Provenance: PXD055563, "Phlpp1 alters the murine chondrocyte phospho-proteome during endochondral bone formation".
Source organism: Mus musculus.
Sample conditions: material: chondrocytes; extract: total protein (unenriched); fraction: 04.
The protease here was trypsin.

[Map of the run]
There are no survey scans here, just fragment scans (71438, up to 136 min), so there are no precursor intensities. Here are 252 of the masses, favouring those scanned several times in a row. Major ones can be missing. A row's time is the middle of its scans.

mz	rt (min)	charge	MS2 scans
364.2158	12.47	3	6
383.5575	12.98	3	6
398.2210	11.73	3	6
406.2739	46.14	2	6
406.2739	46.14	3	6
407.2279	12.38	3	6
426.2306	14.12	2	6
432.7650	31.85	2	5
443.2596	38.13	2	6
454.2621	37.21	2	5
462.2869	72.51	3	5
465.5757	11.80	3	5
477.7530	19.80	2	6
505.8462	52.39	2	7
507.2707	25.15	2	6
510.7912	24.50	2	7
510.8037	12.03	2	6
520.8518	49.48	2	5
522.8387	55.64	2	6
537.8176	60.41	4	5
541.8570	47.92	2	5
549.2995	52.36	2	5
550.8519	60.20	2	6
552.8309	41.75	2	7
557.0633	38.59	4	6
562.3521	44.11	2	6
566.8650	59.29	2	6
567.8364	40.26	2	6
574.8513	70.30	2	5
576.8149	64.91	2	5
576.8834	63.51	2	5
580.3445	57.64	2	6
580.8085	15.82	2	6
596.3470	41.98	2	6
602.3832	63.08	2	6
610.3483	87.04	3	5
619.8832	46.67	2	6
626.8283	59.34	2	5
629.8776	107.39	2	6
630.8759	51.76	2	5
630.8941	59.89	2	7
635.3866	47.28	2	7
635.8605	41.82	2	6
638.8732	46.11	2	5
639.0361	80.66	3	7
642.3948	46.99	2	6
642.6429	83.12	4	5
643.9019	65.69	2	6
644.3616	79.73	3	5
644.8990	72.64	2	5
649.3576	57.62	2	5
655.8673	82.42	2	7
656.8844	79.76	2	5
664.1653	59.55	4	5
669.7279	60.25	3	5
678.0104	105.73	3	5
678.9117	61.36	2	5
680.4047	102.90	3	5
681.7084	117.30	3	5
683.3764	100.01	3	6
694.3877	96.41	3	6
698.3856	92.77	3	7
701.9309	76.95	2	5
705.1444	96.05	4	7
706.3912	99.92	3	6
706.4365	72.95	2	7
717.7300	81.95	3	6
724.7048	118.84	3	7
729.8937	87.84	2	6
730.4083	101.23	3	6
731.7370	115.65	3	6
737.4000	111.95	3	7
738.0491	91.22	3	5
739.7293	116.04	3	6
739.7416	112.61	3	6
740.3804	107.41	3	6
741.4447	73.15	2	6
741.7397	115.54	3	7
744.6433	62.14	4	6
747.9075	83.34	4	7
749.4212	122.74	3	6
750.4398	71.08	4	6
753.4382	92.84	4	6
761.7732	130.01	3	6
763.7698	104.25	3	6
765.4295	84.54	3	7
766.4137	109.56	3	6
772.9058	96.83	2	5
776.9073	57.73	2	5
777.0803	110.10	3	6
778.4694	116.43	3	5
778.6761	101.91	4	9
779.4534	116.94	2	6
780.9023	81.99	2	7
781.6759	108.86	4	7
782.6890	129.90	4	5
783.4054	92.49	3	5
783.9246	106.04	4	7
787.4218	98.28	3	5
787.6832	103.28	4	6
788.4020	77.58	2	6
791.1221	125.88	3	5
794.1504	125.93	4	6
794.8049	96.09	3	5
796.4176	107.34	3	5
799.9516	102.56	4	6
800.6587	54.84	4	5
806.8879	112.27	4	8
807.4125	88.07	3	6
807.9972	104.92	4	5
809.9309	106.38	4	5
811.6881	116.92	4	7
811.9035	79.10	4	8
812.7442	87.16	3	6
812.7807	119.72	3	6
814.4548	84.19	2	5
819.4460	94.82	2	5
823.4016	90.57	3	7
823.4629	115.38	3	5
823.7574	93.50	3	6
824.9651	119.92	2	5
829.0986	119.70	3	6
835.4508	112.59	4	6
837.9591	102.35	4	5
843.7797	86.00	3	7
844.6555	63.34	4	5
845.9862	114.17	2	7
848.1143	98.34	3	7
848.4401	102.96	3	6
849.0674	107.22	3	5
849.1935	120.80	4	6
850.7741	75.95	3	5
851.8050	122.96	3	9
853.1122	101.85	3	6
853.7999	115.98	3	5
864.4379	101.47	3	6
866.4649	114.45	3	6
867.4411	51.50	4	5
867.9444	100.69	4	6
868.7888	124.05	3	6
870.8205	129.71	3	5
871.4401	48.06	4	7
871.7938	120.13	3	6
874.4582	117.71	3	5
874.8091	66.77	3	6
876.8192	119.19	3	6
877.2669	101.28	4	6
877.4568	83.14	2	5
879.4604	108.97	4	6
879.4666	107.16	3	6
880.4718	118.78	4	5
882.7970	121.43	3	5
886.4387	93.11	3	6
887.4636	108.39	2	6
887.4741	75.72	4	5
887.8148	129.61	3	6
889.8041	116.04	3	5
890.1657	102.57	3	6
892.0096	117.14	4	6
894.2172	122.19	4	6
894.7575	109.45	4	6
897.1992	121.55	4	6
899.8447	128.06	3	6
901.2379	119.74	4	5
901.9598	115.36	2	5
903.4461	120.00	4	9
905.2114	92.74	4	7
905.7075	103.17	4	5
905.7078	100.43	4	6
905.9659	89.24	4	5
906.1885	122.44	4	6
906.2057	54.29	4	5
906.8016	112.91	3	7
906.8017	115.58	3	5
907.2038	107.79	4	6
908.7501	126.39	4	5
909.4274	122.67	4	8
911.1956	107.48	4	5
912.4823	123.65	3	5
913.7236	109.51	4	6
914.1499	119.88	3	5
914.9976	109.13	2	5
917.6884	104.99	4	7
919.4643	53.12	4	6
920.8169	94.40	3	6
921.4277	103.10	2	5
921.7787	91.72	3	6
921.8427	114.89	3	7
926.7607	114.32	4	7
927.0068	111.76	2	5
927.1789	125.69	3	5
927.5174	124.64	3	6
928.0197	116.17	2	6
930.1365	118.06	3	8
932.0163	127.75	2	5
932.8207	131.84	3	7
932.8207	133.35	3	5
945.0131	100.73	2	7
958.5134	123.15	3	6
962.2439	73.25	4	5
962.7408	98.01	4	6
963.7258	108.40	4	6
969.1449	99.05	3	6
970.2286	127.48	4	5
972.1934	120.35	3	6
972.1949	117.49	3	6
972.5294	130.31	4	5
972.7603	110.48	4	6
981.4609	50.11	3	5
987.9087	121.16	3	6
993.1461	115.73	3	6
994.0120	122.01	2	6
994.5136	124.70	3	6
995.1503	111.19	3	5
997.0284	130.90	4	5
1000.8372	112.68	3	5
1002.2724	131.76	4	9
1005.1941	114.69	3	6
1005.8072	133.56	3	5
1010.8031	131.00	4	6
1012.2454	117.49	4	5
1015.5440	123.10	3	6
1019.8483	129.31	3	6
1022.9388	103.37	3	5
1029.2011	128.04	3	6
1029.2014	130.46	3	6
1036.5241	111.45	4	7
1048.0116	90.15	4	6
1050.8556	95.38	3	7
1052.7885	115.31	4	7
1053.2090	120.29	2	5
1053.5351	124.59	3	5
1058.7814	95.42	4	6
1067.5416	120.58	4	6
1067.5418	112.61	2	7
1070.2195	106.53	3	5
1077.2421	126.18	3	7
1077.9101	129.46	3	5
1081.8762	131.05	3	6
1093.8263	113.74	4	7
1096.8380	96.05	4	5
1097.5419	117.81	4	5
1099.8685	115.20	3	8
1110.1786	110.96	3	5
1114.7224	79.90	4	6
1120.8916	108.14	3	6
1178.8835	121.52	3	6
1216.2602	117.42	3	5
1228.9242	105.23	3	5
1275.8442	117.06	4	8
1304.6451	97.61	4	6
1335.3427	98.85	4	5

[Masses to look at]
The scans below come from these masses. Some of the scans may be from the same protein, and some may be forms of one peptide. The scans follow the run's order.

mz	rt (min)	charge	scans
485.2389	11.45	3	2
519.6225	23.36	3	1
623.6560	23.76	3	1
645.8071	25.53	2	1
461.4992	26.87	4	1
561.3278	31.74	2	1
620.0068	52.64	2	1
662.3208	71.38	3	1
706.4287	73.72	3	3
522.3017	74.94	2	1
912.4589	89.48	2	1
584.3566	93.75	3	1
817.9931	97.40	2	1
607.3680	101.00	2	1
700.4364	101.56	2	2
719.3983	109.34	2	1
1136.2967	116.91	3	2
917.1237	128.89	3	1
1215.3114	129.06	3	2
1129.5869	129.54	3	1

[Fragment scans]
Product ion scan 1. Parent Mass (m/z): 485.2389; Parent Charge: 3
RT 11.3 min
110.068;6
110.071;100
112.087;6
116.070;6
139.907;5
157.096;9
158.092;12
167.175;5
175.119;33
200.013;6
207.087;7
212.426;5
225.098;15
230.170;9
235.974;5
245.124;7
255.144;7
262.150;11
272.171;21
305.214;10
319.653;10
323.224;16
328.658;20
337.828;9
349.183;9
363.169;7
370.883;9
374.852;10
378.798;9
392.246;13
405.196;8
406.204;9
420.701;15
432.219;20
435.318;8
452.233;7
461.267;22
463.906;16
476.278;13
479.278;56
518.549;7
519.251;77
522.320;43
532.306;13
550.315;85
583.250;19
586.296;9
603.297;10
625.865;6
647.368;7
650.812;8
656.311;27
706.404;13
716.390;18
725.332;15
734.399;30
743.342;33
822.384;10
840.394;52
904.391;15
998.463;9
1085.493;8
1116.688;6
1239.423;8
Possible identities:
- (+304.21)-SSAPSHSM(+15.99)SSR, high
Source protein: Disks large-associated protein 4 (Dlgap4, B1AZP2)
Annotated peaks: Imm-H at 110.071, b3 at 550.315, y5-CH4SO at 519.251, b2 at 479.278, y8-CH4SO at 840.394, a3 at 522.320, y7-CH4SO at 743.342, y1 at 175.119, b5 at 734.399, y6-CH4SO at 656.311, b2-H2O at 461.267, y4-CH4SO at 432.219, y5 at 583.250, b5-H2O at 716.390, p-CH4SO+++ at 463.906, internal SH at 225.098, y8 at 904.391, a5 at 706.404, b3-H2O at 532.306, b1 at 392.246, y1-NH3 at 158.092, y2 at 262.150, intact tag at 305.214, y10-CH4SO at 998.463, y3 at 349.183, internal SH-H2O at 207.087, b4 at 647.368, y2-NH3 at 245.124, Imm-R-NH3 at 112.087

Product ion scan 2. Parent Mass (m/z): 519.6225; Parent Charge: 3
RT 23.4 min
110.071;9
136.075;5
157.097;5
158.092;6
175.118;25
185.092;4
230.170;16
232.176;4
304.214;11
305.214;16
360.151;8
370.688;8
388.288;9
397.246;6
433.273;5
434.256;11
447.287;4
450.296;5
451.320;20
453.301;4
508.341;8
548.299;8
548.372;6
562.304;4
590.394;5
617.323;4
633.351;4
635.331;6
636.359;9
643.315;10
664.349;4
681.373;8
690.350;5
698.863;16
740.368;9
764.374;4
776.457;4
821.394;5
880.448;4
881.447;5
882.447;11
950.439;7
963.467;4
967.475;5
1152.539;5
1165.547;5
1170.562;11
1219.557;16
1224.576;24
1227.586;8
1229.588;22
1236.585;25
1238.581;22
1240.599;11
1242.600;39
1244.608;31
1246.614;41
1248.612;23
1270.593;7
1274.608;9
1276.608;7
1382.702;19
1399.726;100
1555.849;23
Possible identities:
- (+304.21)-ENSEGEK(+304.21)R, fairly high
Source protein: Peptidyl-prolyl cis-trans isomerase G (Ppig, A2AR02)
Annotated peaks: y1 at 175.118, intact tag at 305.214, y2++ at 304.214, b1 at 434.256, b2 at 548.299, b6 at 950.439, y4++ at 397.246, y1-NH3 at 158.092, b3 at 635.331, y2-NH3 at 590.394, b5 at 821.394, b3-H2O at 617.323, b4 at 764.374, y7++ at 562.304, y4-NH3 at 776.457

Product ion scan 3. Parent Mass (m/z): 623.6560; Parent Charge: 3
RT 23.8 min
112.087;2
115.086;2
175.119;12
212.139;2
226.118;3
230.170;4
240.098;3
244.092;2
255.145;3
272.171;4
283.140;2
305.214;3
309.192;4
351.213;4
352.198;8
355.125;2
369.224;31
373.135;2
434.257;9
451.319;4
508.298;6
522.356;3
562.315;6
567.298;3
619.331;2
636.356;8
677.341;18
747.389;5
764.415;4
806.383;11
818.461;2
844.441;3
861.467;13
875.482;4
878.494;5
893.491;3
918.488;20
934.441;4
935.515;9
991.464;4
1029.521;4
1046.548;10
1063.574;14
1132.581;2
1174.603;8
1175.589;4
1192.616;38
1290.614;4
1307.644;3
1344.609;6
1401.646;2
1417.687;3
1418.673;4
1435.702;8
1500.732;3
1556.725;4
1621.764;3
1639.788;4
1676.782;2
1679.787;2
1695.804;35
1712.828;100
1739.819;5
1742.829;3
Possible identities:
- (+304.21)-EQDEQGPQQRPPR, high
Source protein: Protein unc-93 homolog B1 (Unc93b1, Q8VCW4)
Annotated peaks: y10 at 1192.616, y3 at 369.224, y8-NH3 at 918.488, b3 at 677.341, y9 at 1063.574, y7-NH3 at 861.467, y1 at 175.119, b4 at 806.383, y9-NH3 at 1046.548, y8 at 935.515, b1 at 434.257, y3-NH3 at 352.198, y5-NH3 at 636.356, y12 at 1435.702, y10-H2O at 1174.603, b2 at 562.315, y4-NH3 at 508.298, y7 at 878.494, b5 at 934.441, y12-NH3 at 1418.673, y10-NH3 at 1175.589, y2 at 272.171, y6-NH3 at 764.415, y3-H2O at 351.213, b6 at 991.464, y11-NH3 at 1290.614, intact tag at 305.214, y2-NH3 at 255.145, y11 at 1307.644, internal PQ at 226.118, y12-H2O at 1417.687, b10 at 1500.732, internal QGP at 283.140, internal QD at 244.092, Imm-R-NH3 at 112.087, internal QDE-H2O at 355.125, internal QDE at 373.135

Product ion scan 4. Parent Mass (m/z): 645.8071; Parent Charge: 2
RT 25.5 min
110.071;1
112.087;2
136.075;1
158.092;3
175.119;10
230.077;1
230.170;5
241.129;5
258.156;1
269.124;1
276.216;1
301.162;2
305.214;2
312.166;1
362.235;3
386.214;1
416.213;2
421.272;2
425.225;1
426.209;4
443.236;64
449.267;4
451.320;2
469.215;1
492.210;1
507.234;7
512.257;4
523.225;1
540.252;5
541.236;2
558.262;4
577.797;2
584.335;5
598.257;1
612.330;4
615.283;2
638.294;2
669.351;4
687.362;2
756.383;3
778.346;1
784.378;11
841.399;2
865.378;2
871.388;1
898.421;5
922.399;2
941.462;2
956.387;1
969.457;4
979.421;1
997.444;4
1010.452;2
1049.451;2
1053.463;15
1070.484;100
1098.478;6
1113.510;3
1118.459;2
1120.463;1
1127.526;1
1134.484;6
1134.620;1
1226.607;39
Possible identities:
- (+304.21)-GSYGN(+0.98)GGAM(+15.99)R, high
Source protein: ADP-ribosylhydrolase ARH3 (Adprs, Q8CG72)
Annotated peaks: y5-CH4SO at 443.236, b5 at 784.378, y1 at 175.119, y5 at 507.234, b9-H2O at 1098.478, a3 at 584.335, b7 at 898.421, b4 at 669.351, b8 at 969.457, y6-CH4SO at 558.262, b3 at 612.330, b2 at 449.267, y1-NH3 at 158.092, a5 at 756.383, b1 at 362.235, a8 at 941.462, intact tag at 305.214, y7-CH4SO at 615.283, a2 at 421.272, b6 at 841.399, y9-CH4SO at 865.378, Imm-R-NH3 at 112.087, y2-CH4SO at 258.156, y8-CH4SO at 778.346, Imm-Y at 136.075, y4-CH4SO at 386.214

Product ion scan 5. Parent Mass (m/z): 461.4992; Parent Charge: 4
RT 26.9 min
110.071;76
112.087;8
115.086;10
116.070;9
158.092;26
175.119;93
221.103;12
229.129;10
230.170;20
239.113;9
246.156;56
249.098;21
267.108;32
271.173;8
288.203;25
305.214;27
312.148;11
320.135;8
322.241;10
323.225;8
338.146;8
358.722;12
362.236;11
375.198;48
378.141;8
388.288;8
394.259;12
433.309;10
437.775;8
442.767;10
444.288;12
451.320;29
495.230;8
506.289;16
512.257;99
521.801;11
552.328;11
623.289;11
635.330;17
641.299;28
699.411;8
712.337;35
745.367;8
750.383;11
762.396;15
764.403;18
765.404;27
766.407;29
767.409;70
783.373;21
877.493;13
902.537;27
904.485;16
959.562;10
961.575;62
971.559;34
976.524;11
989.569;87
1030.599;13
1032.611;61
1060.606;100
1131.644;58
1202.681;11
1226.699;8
Possible identities:
- (+304.21)-RPASVSSAAAEHEAR, high
Source protein: Interferon regulatory factor 2-binding protein 2 (Irf2bp2, E9Q1P8)
Annotated peaks: b8 at 1060.606, y4 at 512.257, y1 at 175.119, b7 at 989.569, Imm-H at 110.071, a7 at 961.575, a8 at 1032.611, b9 at 1131.644, y2 at 246.156, y3 at 375.198, y6 at 712.337, b7-H2O at 971.559, internal EH at 267.108, y5 at 641.299, intact tag at 305.214, b6 at 902.537, y1-NH3 at 158.092, internal EH-H2O at 249.098, y7 at 783.373, b4++ at 358.722, b8-H2O++ at 521.801, y5-H2O++ at 312.148, b10 at 1202.681, y5-H2O at 623.289, b6-H2O++ at 442.767, y2-NH3 at 229.129, internal EH-CO at 239.113, internal AEH-H2O at 320.135, b2-NH3++ at 271.173, internal AEH at 338.146, y4-NH3 at 495.230, b4-NH3 at 699.411, Imm-R-NH3 at 112.087

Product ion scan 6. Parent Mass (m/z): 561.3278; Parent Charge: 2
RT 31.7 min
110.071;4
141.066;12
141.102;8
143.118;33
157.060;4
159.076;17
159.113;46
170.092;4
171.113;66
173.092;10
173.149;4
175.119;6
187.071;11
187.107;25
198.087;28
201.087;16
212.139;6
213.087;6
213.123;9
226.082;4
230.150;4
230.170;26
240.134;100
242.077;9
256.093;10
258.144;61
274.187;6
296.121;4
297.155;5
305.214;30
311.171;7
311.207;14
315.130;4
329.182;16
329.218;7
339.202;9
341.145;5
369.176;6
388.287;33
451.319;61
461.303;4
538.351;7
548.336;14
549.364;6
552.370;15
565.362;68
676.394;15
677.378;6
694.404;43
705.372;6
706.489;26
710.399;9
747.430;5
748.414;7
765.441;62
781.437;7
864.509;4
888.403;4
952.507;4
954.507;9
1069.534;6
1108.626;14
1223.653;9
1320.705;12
Possible identities:
- VASVAENK(+304.21), high
Source protein: Nuclear pore complex protein Nup93 (Nup93, Q8BJ71)
Annotated peaks: b3-H2O at 240.134, y2 at 565.362, b2 at 171.113, y4 at 765.441, b3 at 258.144, y1 at 451.319, internal SV-CO at 159.113, y3 at 694.404, a2 at 143.118, intact tag at 305.214, internal SV at 187.107, internal AS at 159.076, internal AE at 201.087, internal ASVA at 329.182, y3-H2O at 676.394, y2-NH3 at 548.336, internal AS-H2O at 141.066, internal AE-CO at 173.092, b4-H2O at 339.202, y4-NH3 at 748.414, y3-NH3 at 677.378, y4-H2O at 747.430, internal AEN at 315.130, y5 at 864.509, a3 at 230.150

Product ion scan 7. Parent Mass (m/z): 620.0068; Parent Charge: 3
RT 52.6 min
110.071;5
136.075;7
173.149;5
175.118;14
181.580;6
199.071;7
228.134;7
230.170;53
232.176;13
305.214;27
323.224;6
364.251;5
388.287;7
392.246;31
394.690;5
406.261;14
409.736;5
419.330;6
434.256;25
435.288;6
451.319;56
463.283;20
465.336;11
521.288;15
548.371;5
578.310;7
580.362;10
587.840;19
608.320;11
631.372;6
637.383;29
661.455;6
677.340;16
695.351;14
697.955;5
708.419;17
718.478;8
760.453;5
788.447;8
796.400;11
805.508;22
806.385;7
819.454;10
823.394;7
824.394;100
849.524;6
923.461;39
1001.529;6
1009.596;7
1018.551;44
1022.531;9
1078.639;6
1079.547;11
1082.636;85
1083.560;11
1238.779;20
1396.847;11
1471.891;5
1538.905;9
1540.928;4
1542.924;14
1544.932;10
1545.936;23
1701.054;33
Possible identities:
- (+304.21)-TDSSEVVQAGEK(+304.21), high
Source protein: E3 ubiquitin-protein ligase UHRF1 (Uhrf1, Q8VDF2)
Annotated peaks: b5 at 824.394, y1 at 451.319, b6 at 923.461, y3 at 637.383, intact tag at 305.214, y4 at 708.419, b4-H2O at 677.340, b2 at 521.288, b1 at 406.261, b4 at 695.351, b3 at 608.320, a5 at 796.400, y5-NH3 at 819.454, y2 at 580.362, b7 at 1022.531, b5-H2O at 806.385, y5-H2O++ at 409.736

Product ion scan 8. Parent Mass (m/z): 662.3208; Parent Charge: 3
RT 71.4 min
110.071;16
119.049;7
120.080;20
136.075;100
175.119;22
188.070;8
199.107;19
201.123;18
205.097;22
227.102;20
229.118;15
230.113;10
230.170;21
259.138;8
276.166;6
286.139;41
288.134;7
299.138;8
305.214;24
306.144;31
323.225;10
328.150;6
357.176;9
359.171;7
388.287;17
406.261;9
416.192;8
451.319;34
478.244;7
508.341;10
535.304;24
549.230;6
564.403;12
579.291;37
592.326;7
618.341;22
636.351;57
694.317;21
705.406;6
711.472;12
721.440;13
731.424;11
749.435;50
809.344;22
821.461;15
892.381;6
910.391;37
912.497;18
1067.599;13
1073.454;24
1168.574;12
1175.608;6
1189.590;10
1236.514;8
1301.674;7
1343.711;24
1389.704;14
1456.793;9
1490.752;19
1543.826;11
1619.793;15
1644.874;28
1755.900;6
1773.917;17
Possible identities:
- (+304.21)-TETLYYTDDTAMTR, high
Source protein: ADP-ribosylhydrolase ARH3 (Adprs, Q8CG72)
Annotated peaks: Imm-Y at 136.075, b3 at 636.351, b4 at 749.435, y5 at 579.291, y8 at 910.391, intact tag at 305.214, b2 at 535.304, y9 at 1073.454, y7 at 809.344, b3-H2O at 618.341, y1 at 175.119, y6 at 694.317, b5 at 912.497, a4 at 721.440, b4-H2O at 731.424, b1 at 406.261, y10 at 1236.514, y2-NH3 at 259.138, y4 at 478.244, y8-H2O at 892.381, y2 at 276.166

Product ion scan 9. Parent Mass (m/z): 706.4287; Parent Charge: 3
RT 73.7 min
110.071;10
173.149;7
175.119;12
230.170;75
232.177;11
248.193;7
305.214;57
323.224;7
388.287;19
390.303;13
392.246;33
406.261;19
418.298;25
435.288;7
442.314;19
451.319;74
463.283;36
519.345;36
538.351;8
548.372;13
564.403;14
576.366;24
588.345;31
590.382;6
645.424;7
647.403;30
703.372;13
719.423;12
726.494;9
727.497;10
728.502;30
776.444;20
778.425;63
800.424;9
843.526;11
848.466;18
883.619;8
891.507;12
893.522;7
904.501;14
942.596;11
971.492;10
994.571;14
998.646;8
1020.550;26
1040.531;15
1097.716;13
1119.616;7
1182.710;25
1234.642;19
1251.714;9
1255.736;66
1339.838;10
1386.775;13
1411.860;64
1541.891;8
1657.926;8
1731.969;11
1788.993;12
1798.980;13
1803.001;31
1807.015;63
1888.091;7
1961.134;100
Possible identities:
- (+304.21)-SAISDIEVDK(+304.21)K(+304.21), high
Source protein: Valine--tRNA ligase (Vars1, Q9Z1Q9)
Annotated peaks: y1 at 451.319, b5 at 778.425, intact tag at 305.214, b2 at 463.283, b1 at 392.246, internal VDK(+304.21) at 647.403, b7 at 1020.550, b3 at 576.366, internal EVDK(+304.21) at 776.444, b9 at 1234.642, y2++ at 442.314, y4 at 1097.716, a3 at 548.372, y7-NH3++ at 719.423, b6 at 891.507, y6 at 1339.838, y2 at 883.619, y3 at 998.646, y8 at 1541.891, b8 at 1119.616, a2 at 435.288

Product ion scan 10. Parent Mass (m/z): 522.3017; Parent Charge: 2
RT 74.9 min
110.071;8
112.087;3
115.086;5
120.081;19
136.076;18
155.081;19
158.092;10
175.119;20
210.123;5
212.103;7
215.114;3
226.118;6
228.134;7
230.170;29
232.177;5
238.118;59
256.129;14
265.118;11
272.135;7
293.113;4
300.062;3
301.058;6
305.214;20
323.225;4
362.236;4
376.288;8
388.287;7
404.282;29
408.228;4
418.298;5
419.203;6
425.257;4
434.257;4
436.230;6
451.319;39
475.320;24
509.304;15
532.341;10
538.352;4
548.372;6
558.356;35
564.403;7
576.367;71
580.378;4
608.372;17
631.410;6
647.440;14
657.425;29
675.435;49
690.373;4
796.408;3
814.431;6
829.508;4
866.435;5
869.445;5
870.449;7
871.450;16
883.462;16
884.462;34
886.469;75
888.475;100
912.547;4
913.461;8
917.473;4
Possible identities:
- (+304.21)-GFVFGGR, fairly high
Source protein: Kelch domain-containing protein 2 (Klhdc2, Q4G5Y1)
Annotated peaks: intact tag at 305.214, y1 at 175.119, Imm-F at 120.081, b3 at 608.372, b2 at 509.304, y1-NH3 at 158.092, y3-NH3 at 272.135, y4-NH3 at 419.203, y4 at 436.230, a3 at 580.378, b1 at 362.236, y2-NH3 at 215.114, Imm-R-NH3 at 112.087

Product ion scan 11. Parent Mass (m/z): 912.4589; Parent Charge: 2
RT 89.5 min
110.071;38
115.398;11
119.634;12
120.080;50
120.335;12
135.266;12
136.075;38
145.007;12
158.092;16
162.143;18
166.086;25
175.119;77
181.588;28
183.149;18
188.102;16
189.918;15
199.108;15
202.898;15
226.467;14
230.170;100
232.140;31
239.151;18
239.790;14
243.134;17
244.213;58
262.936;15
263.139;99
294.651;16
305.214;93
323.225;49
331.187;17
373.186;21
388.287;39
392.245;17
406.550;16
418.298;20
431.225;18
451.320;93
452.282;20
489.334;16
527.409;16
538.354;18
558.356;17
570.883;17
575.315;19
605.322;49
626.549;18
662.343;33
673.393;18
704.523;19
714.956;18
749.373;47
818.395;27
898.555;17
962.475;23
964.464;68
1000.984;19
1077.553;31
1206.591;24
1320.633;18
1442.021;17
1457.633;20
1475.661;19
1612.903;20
Possible identities:
- (+304.21)-GQDGSSQIENIQPF, high
Source protein: Signal transducer and transcription activator 6 (Stat6, P52633)
Annotated peaks: y2 at 263.139, intact tag at 305.214, b7 at 964.464, Imm-F at 120.080, b3 at 605.322, b5 at 749.373, b4 at 662.343, b8 at 1077.553, b6-H2O at 818.395, y1 at 166.086, b9 at 1206.591, y3-H2O at 373.186, b10 at 1320.633

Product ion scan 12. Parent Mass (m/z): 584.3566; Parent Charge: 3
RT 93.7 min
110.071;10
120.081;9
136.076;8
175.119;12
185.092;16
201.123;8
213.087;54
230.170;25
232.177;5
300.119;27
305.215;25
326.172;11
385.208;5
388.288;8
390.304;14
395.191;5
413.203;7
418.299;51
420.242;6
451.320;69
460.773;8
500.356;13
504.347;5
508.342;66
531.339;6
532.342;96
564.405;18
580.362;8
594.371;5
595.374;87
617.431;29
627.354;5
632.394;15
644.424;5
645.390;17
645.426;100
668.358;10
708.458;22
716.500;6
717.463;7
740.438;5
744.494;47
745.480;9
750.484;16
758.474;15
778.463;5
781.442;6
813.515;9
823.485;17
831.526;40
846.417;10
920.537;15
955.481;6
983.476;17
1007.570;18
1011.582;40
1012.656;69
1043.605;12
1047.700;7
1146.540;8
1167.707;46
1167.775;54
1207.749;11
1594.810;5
Possible identities:
- (+304.21)-LNIVSPDLSGK(+304.21), high
Source protein: Endoglin (Eng, Q63961)
Annotated peaks: b3 at 645.426, b2 at 532.342, y3 at 595.374, y1 at 451.320, y2 at 508.342, internal PD at 213.087, b1 at 418.299, b4 at 744.494, b5 at 831.526, a3 at 617.431, internal SPD at 300.119, intact tag at 305.215, y4 at 708.458, y7 at 1007.570, y5 at 823.485, internal SP at 185.092, y6 at 920.537, a1 at 390.304, b7 at 1043.605, internal PDL at 326.172, b5-H2O at 813.515, internal LS at 201.123, y6++ at 460.773, internal SPDL at 413.203, a4 at 716.500, a2 at 504.347

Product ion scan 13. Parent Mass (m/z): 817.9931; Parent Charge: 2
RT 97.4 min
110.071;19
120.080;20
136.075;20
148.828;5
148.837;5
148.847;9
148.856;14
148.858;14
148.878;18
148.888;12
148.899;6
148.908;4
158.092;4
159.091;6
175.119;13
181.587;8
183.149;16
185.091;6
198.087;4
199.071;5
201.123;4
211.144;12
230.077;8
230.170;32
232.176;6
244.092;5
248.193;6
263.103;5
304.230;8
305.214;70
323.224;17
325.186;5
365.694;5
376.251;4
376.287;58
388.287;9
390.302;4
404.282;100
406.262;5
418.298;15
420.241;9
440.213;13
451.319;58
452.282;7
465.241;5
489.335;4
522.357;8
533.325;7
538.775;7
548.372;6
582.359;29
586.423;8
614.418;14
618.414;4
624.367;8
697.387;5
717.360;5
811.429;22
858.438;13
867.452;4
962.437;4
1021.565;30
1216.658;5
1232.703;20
Possible identities:
- (+304.21)-VPLPINDMK(+304.21), high
Source protein: Epsilon-sarcoglycan (Sgce, O70258)
Annotated peaks: b1 at 404.282, intact tag at 305.214, y1 at 451.319, a1 at 376.287, y6 at 1021.565, y2 at 582.359, y4 at 811.429, b3 at 614.418, internal PIND at 440.213, a3 at 586.423, y3 at 697.387, internal PIN at 325.186

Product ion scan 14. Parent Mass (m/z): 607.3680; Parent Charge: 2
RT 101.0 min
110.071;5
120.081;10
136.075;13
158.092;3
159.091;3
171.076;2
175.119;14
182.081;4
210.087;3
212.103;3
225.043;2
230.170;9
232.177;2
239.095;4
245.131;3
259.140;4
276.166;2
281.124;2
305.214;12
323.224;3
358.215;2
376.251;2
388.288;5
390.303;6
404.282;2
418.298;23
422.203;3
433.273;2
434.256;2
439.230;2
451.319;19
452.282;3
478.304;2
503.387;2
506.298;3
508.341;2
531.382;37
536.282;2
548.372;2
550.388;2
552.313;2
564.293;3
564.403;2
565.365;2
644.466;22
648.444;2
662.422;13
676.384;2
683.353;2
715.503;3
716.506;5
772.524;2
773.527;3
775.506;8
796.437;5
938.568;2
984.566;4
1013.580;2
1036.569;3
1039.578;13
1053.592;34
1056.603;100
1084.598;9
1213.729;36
Possible identities:
- (+304.21)-LLMLYTR, high
Source protein: Nuclear pore complex protein Nup93 (Nup93, Q8BJ71)
Annotated peaks: b2 at 531.382, p at 1213.729, b1 at 418.298, y1 at 175.119, b3 at 662.422, Imm-Y at 136.075, intact tag at 305.214, b4 at 775.506, a1 at 390.303, y6 at 796.437, y2-NH3 at 259.140, y1-NH3 at 158.092, y3-NH3 at 422.203, y5 at 683.353, y2 at 276.166, y3 at 439.230, y4 at 552.313, internal LML at 358.215, b5 at 938.568, a2 at 503.387

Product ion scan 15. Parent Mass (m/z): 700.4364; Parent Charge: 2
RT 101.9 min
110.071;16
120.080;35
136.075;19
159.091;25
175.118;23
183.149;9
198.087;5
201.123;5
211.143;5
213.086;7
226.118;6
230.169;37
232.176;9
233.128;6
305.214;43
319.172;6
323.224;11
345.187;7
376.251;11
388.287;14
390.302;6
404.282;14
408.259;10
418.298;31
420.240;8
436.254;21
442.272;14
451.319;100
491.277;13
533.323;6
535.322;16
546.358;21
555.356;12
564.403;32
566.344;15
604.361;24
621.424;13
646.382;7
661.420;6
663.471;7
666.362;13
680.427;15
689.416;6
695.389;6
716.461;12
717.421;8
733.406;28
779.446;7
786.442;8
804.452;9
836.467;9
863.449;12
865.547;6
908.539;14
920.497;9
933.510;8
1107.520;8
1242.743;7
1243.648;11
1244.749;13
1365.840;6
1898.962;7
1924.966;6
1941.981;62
Possible identities:
- (+304.21)-MVMLGLK(+304.21), high
Source protein: Valine--tRNA ligase (Vars1, Q9Z1Q9)
Annotated peaks: y1 at 451.319, intact tag at 305.214, y2 at 564.403, b1 at 436.254, b2 at 535.322, b3 at 666.362, y3 at 621.424, a1 at 408.259, b5 at 836.467, b4 at 779.446, y5 at 865.547

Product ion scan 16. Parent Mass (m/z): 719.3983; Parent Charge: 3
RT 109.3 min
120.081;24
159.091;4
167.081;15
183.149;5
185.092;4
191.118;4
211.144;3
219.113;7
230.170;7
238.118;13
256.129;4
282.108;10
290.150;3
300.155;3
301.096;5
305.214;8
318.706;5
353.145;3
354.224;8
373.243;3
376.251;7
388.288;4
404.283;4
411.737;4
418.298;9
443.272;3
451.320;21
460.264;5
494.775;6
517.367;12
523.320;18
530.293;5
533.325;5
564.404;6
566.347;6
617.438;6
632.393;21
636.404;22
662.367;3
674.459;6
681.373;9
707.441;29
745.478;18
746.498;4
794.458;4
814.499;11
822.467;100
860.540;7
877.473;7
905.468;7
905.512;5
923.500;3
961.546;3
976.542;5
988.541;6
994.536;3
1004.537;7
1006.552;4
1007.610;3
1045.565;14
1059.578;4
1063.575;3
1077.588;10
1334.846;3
Possible identities:
- (+304.21)-LVDLC(+57.02)ASVAELDDK(+304.21), high
Source protein: Nuclear pore complex protein Nup93 (Nup93, Q8BJ71)
Annotated peaks: y1 at 451.320, b3 at 632.393, b4 at 745.478, b7-H2O at 1045.565, b2 at 517.367, b1 at 418.298, y3 at 681.373, intact tag at 305.214, y2 at 566.347, b5 at 905.512, b6 at 976.542, y4 at 794.458, b7 at 1063.575, y6 at 994.536, y5 at 923.500, internal VAE at 300.155

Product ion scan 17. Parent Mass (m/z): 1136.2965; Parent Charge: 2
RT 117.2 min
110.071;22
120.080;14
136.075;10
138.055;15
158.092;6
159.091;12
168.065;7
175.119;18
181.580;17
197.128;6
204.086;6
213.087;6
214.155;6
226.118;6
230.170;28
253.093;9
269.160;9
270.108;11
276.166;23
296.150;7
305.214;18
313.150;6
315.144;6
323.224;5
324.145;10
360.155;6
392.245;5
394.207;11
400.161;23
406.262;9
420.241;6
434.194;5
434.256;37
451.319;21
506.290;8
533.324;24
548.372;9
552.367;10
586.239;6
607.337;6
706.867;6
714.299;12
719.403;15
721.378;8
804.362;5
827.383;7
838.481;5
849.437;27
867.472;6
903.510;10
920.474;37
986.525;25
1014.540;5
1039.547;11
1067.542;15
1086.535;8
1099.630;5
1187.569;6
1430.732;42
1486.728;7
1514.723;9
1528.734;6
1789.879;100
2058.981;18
Possible identities: none found

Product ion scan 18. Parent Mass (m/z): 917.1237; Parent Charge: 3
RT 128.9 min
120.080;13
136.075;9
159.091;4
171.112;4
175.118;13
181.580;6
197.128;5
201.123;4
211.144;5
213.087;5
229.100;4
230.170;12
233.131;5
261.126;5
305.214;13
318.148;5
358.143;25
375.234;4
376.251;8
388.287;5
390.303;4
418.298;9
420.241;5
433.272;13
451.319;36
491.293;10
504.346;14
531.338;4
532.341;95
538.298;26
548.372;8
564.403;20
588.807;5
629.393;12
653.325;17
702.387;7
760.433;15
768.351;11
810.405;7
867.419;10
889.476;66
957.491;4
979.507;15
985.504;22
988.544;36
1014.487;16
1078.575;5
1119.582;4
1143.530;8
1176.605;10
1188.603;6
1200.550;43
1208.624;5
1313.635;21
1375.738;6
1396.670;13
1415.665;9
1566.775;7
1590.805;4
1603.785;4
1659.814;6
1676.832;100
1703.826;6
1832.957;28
Possible identities:
- (+304.21)-AGVPMEVMGLM(+15.99)LGEFVDDYTVR, high
Source protein: 26S proteasome non-ATPase regulatory subunit 14 (Psmd14, O35593)
Annotated peaks: b3 at 532.341, b6 at 889.476, y10 at 1200.550, b7 at 988.544, y4 at 538.298, internal PME at 358.143, y11 at 1313.635, y5 at 653.325, y8 at 1014.487, b5 at 760.433, a3 at 504.346, y1 at 175.118, intact tag at 305.214, b2 at 433.272, y12-CH4SO at 1396.670, Imm-F at 120.080, b4 at 629.393, y6 at 768.351, b9 at 1176.605, y7 at 867.419, Imm-Y at 136.075, y9 at 1143.530, b1 at 376.251, y14-CH4SO at 1566.775, internal GLM(+15.99) at 318.148, internal LM(+15.99)-CO at 233.131, internal VP at 197.128, internal LM(+15.99) at 261.126, internal GL at 171.112, internal PM at 229.100, b8 at 1119.582, y3 at 375.234, internal TV at 201.123

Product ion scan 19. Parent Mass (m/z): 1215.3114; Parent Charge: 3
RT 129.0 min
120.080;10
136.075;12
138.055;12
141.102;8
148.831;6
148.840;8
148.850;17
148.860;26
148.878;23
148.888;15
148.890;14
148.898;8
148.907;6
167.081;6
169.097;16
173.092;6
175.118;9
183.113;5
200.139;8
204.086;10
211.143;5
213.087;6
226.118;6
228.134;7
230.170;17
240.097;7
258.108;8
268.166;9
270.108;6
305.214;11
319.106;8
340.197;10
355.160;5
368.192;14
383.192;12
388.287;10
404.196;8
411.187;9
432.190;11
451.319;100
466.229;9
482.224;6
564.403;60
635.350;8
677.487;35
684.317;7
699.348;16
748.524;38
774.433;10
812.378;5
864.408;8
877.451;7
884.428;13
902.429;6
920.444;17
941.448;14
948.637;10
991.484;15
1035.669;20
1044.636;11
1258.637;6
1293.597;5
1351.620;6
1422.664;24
Possible identities:
- LGGGM(+15.99)PGLGQGPPTDAPAVDTAEQVYISSLALLK(+304.21), medium
- LGGGMP(+15.99)GLGQGPPTDAPAVDTAEQVYISSLALLK(+304.21), very low
Localization is not certain.
Source protein: 26S proteasome non-ATPase regulatory subunit 14 (Psmd14, O35593)
Annotated peaks, assuming the first: y1 at 451.319, y2 at 564.403, y4 at 748.524, y3 at 677.487, b16 at 1422.664, y7 at 1035.669, internal AP at 169.097, b8 at 699.348, b11 at 941.448, b5-CH4SO at 368.192, b10 at 884.428, internal PAVD at 383.192, Imm-Y at 136.075, b5 at 432.190, intact tag at 305.214, y6 at 948.637, internal PPTD at 411.187, internal PGL at 268.166, internal GGGM(+15.99) at 319.106, internal EQ at 258.108, b8-CH4SO at 635.350, a3 at 200.139, internal AP-CO at 141.102, a5 at 404.196, b3 at 228.134, b11-CH4SO at 877.451, internal EQ-H2O at 240.097, internal PPTDA at 482.224, b15 at 1351.620, internal TA at 173.092, internal DAPA at 355.160

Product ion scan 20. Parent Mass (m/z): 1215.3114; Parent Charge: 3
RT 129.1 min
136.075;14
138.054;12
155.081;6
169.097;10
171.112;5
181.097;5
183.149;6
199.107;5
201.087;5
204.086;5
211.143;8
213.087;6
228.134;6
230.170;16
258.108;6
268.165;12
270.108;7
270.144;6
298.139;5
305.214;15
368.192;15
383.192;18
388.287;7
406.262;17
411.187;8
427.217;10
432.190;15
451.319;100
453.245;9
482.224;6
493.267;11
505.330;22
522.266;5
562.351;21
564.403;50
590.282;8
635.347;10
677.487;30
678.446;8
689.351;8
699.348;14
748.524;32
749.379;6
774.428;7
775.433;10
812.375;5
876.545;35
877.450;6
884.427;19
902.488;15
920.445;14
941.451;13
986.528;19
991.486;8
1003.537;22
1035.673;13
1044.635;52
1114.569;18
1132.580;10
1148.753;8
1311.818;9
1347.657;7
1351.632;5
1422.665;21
Possible identities:
- LGGGM(+15.99)PGLGQGPPTDAPAVDTAEQVYISSLALLK(+304.21), medium
- LGGGMP(+15.99)GLGQGPPTDAPAVDTAEQVYISSLALLK(+304.21), very low
Localization is not certain.
Source protein: 26S proteasome non-ATPase regulatory subunit 14 (Psmd14, O35593)
Annotated peaks, assuming the first: y1 at 451.319, y2 at 564.403, y4 at 748.524, y3 at 677.487, b16 at 1422.665, b10 at 884.427, internal PAVD at 383.192, b5 at 432.190, intact tag at 305.214, b5-CH4SO at 368.192, Imm-Y at 136.075, b8 at 699.348, y7 at 1035.673, b11 at 941.451, internal PGL at 268.165, b8-CH4SO at 635.347, internal PGLGQ at 453.245, y9 at 1311.818, y8 at 1148.753, internal PPTD at 411.187, b3 at 228.134, b11-CH4SO at 877.450, internal PPTDA at 482.224, b7-CH4SO at 522.266, b2 at 171.112, b15 at 1351.632

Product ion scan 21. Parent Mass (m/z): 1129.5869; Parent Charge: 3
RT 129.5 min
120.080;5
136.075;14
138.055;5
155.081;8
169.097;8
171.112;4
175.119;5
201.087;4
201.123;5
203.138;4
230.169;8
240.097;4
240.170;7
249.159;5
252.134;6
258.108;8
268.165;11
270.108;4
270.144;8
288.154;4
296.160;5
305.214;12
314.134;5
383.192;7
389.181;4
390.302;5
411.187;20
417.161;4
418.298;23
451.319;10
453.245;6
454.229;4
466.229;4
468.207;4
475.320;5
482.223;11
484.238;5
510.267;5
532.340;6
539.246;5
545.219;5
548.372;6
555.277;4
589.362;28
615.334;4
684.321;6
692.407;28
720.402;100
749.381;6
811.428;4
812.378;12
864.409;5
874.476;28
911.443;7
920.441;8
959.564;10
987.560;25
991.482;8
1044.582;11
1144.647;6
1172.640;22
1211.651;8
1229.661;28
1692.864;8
Possible identities:
- (+304.21)-LGGGMPGLGQGPPTDAPAVDTAEQVYISSLAL, fairly high
Source protein: 26S proteasome non-ATPase regulatory subunit 14 (Psmd14, O35593)
Annotated peaks: b5 at 720.402, b4 at 589.362, b11 at 1229.661, b7 at 874.476, a5 at 692.407, b8 at 987.560, b1 at 418.298, b10 at 1172.640, internal PPTD at 411.187, Imm-Y at 136.075, intact tag at 305.214, internal PGL at 268.165, internal PPTDA at 482.223, b9 at 1044.582, a8 at 959.564, b16-H2O at 1692.864, internal ISS-H2O at 270.144, internal PG at 155.081, internal AP at 169.097, internal EQ at 258.108, b11-H2O at 1211.651, internal PAVD at 383.192, a10 at 1144.647, internal PGLGQ at 453.245, b3 at 532.340, internal GPP at 252.134, a1 at 390.302, internal PAVDT at 484.238, internal PTD at 314.134, b2 at 475.320, internal PPT at 296.160, internal PGLGQG at 510.267, internal IS at 201.123, internal ISS at 288.154, internal GL at 171.112, internal DTAE at 417.161, internal AE at 201.087, internal PAVDTA at 555.277, internal EQ-H2O at 240.097, y2 at 203.138

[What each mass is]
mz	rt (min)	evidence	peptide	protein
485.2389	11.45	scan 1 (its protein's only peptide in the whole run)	(+304.21)-SSAPSHSM(+15.99)SSR	Dlgap4 (rests on one peptide)
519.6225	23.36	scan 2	(+304.21)-ENSEGEK(+304.21)R	Ppig
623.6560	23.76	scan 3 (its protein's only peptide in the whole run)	(+304.21)-EQDEQGPQQRPPR	Unc93b1 (rests on one peptide)
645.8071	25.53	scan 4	(+304.21)-GSYGN(+0.98)GGAM(+15.99)R	Adprs
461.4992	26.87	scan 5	(+304.21)-RPASVSSAAAEHEAR	Irf2bp2
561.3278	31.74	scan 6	VASVAENK(+304.21)	Nup93
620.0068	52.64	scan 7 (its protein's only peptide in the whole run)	(+304.21)-TDSSEVVQAGEK(+304.21)	Uhrf1 (rests on one peptide)
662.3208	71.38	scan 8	(+304.21)-TETLYYTDDTAMTR	Adprs
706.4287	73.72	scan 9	(+304.21)-SAISDIEVDK(+304.21)K(+304.21)	Vars1
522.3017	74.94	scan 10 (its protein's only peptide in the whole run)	(+304.21)-GFVFGGR	Klhdc2 (rests on one peptide)
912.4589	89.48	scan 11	(+304.21)-GQDGSSQIENIQPF	Stat6
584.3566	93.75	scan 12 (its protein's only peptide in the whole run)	(+304.21)-LNIVSPDLSGK(+304.21)	Eng (rests on one peptide)
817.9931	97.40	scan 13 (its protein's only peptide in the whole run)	(+304.21)-VPLPINDMK(+304.21)	Sgce (rests on one peptide)
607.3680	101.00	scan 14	(+304.21)-LLMLYTR	Nup93
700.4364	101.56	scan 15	(+304.21)-MVMLGLK(+304.21)	Vars1
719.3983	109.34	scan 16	(+304.21)-LVDLC(+57.02)ASVAELDDK(+304.21)	Nup93
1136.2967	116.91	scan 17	unassigned	-
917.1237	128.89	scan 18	(+304.21)-AGVPMEVMGLM(+15.99)LGEFVDDYTVR	Psmd14
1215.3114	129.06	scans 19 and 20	LGGGM(+15.99)PGLGQGPPTDAPAVDTAEQVYISSLALLK(+304.21) (site uncertain)	Psmd14
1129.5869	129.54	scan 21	(+304.21)-LGGGMPGLGQGPPTDAPAVDTAEQVYISSLAL	Psmd14

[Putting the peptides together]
- Scans 4 and 8: 2 peptides of ADP-ribosylhydrolase ARH3 (Adprs, Q8CG72). These scans cover residues 76-89 and 153-162 of its 370 residues.
- Scans 6, 14 and 16: 3 peptides of Nuclear pore complex protein Nup93 (Nup93, Q8BJ71). These scans cover residues 205-218, 531-537 and 612-619 of its 819 residues.
- Scans 9 and 15: 2 peptides of Valine--tRNA ligase (Vars1, Q9Z1Q9). These scans cover residues 482-492 and 832-838 of its 1263 residues.
- Scans 18, 19, 20 and 21: 3 peptides of 26S proteasome non-ATPase regulatory subunit 14 (Psmd14, O35593). These scans cover residues 7-40 and 47-68 of its 310 residues.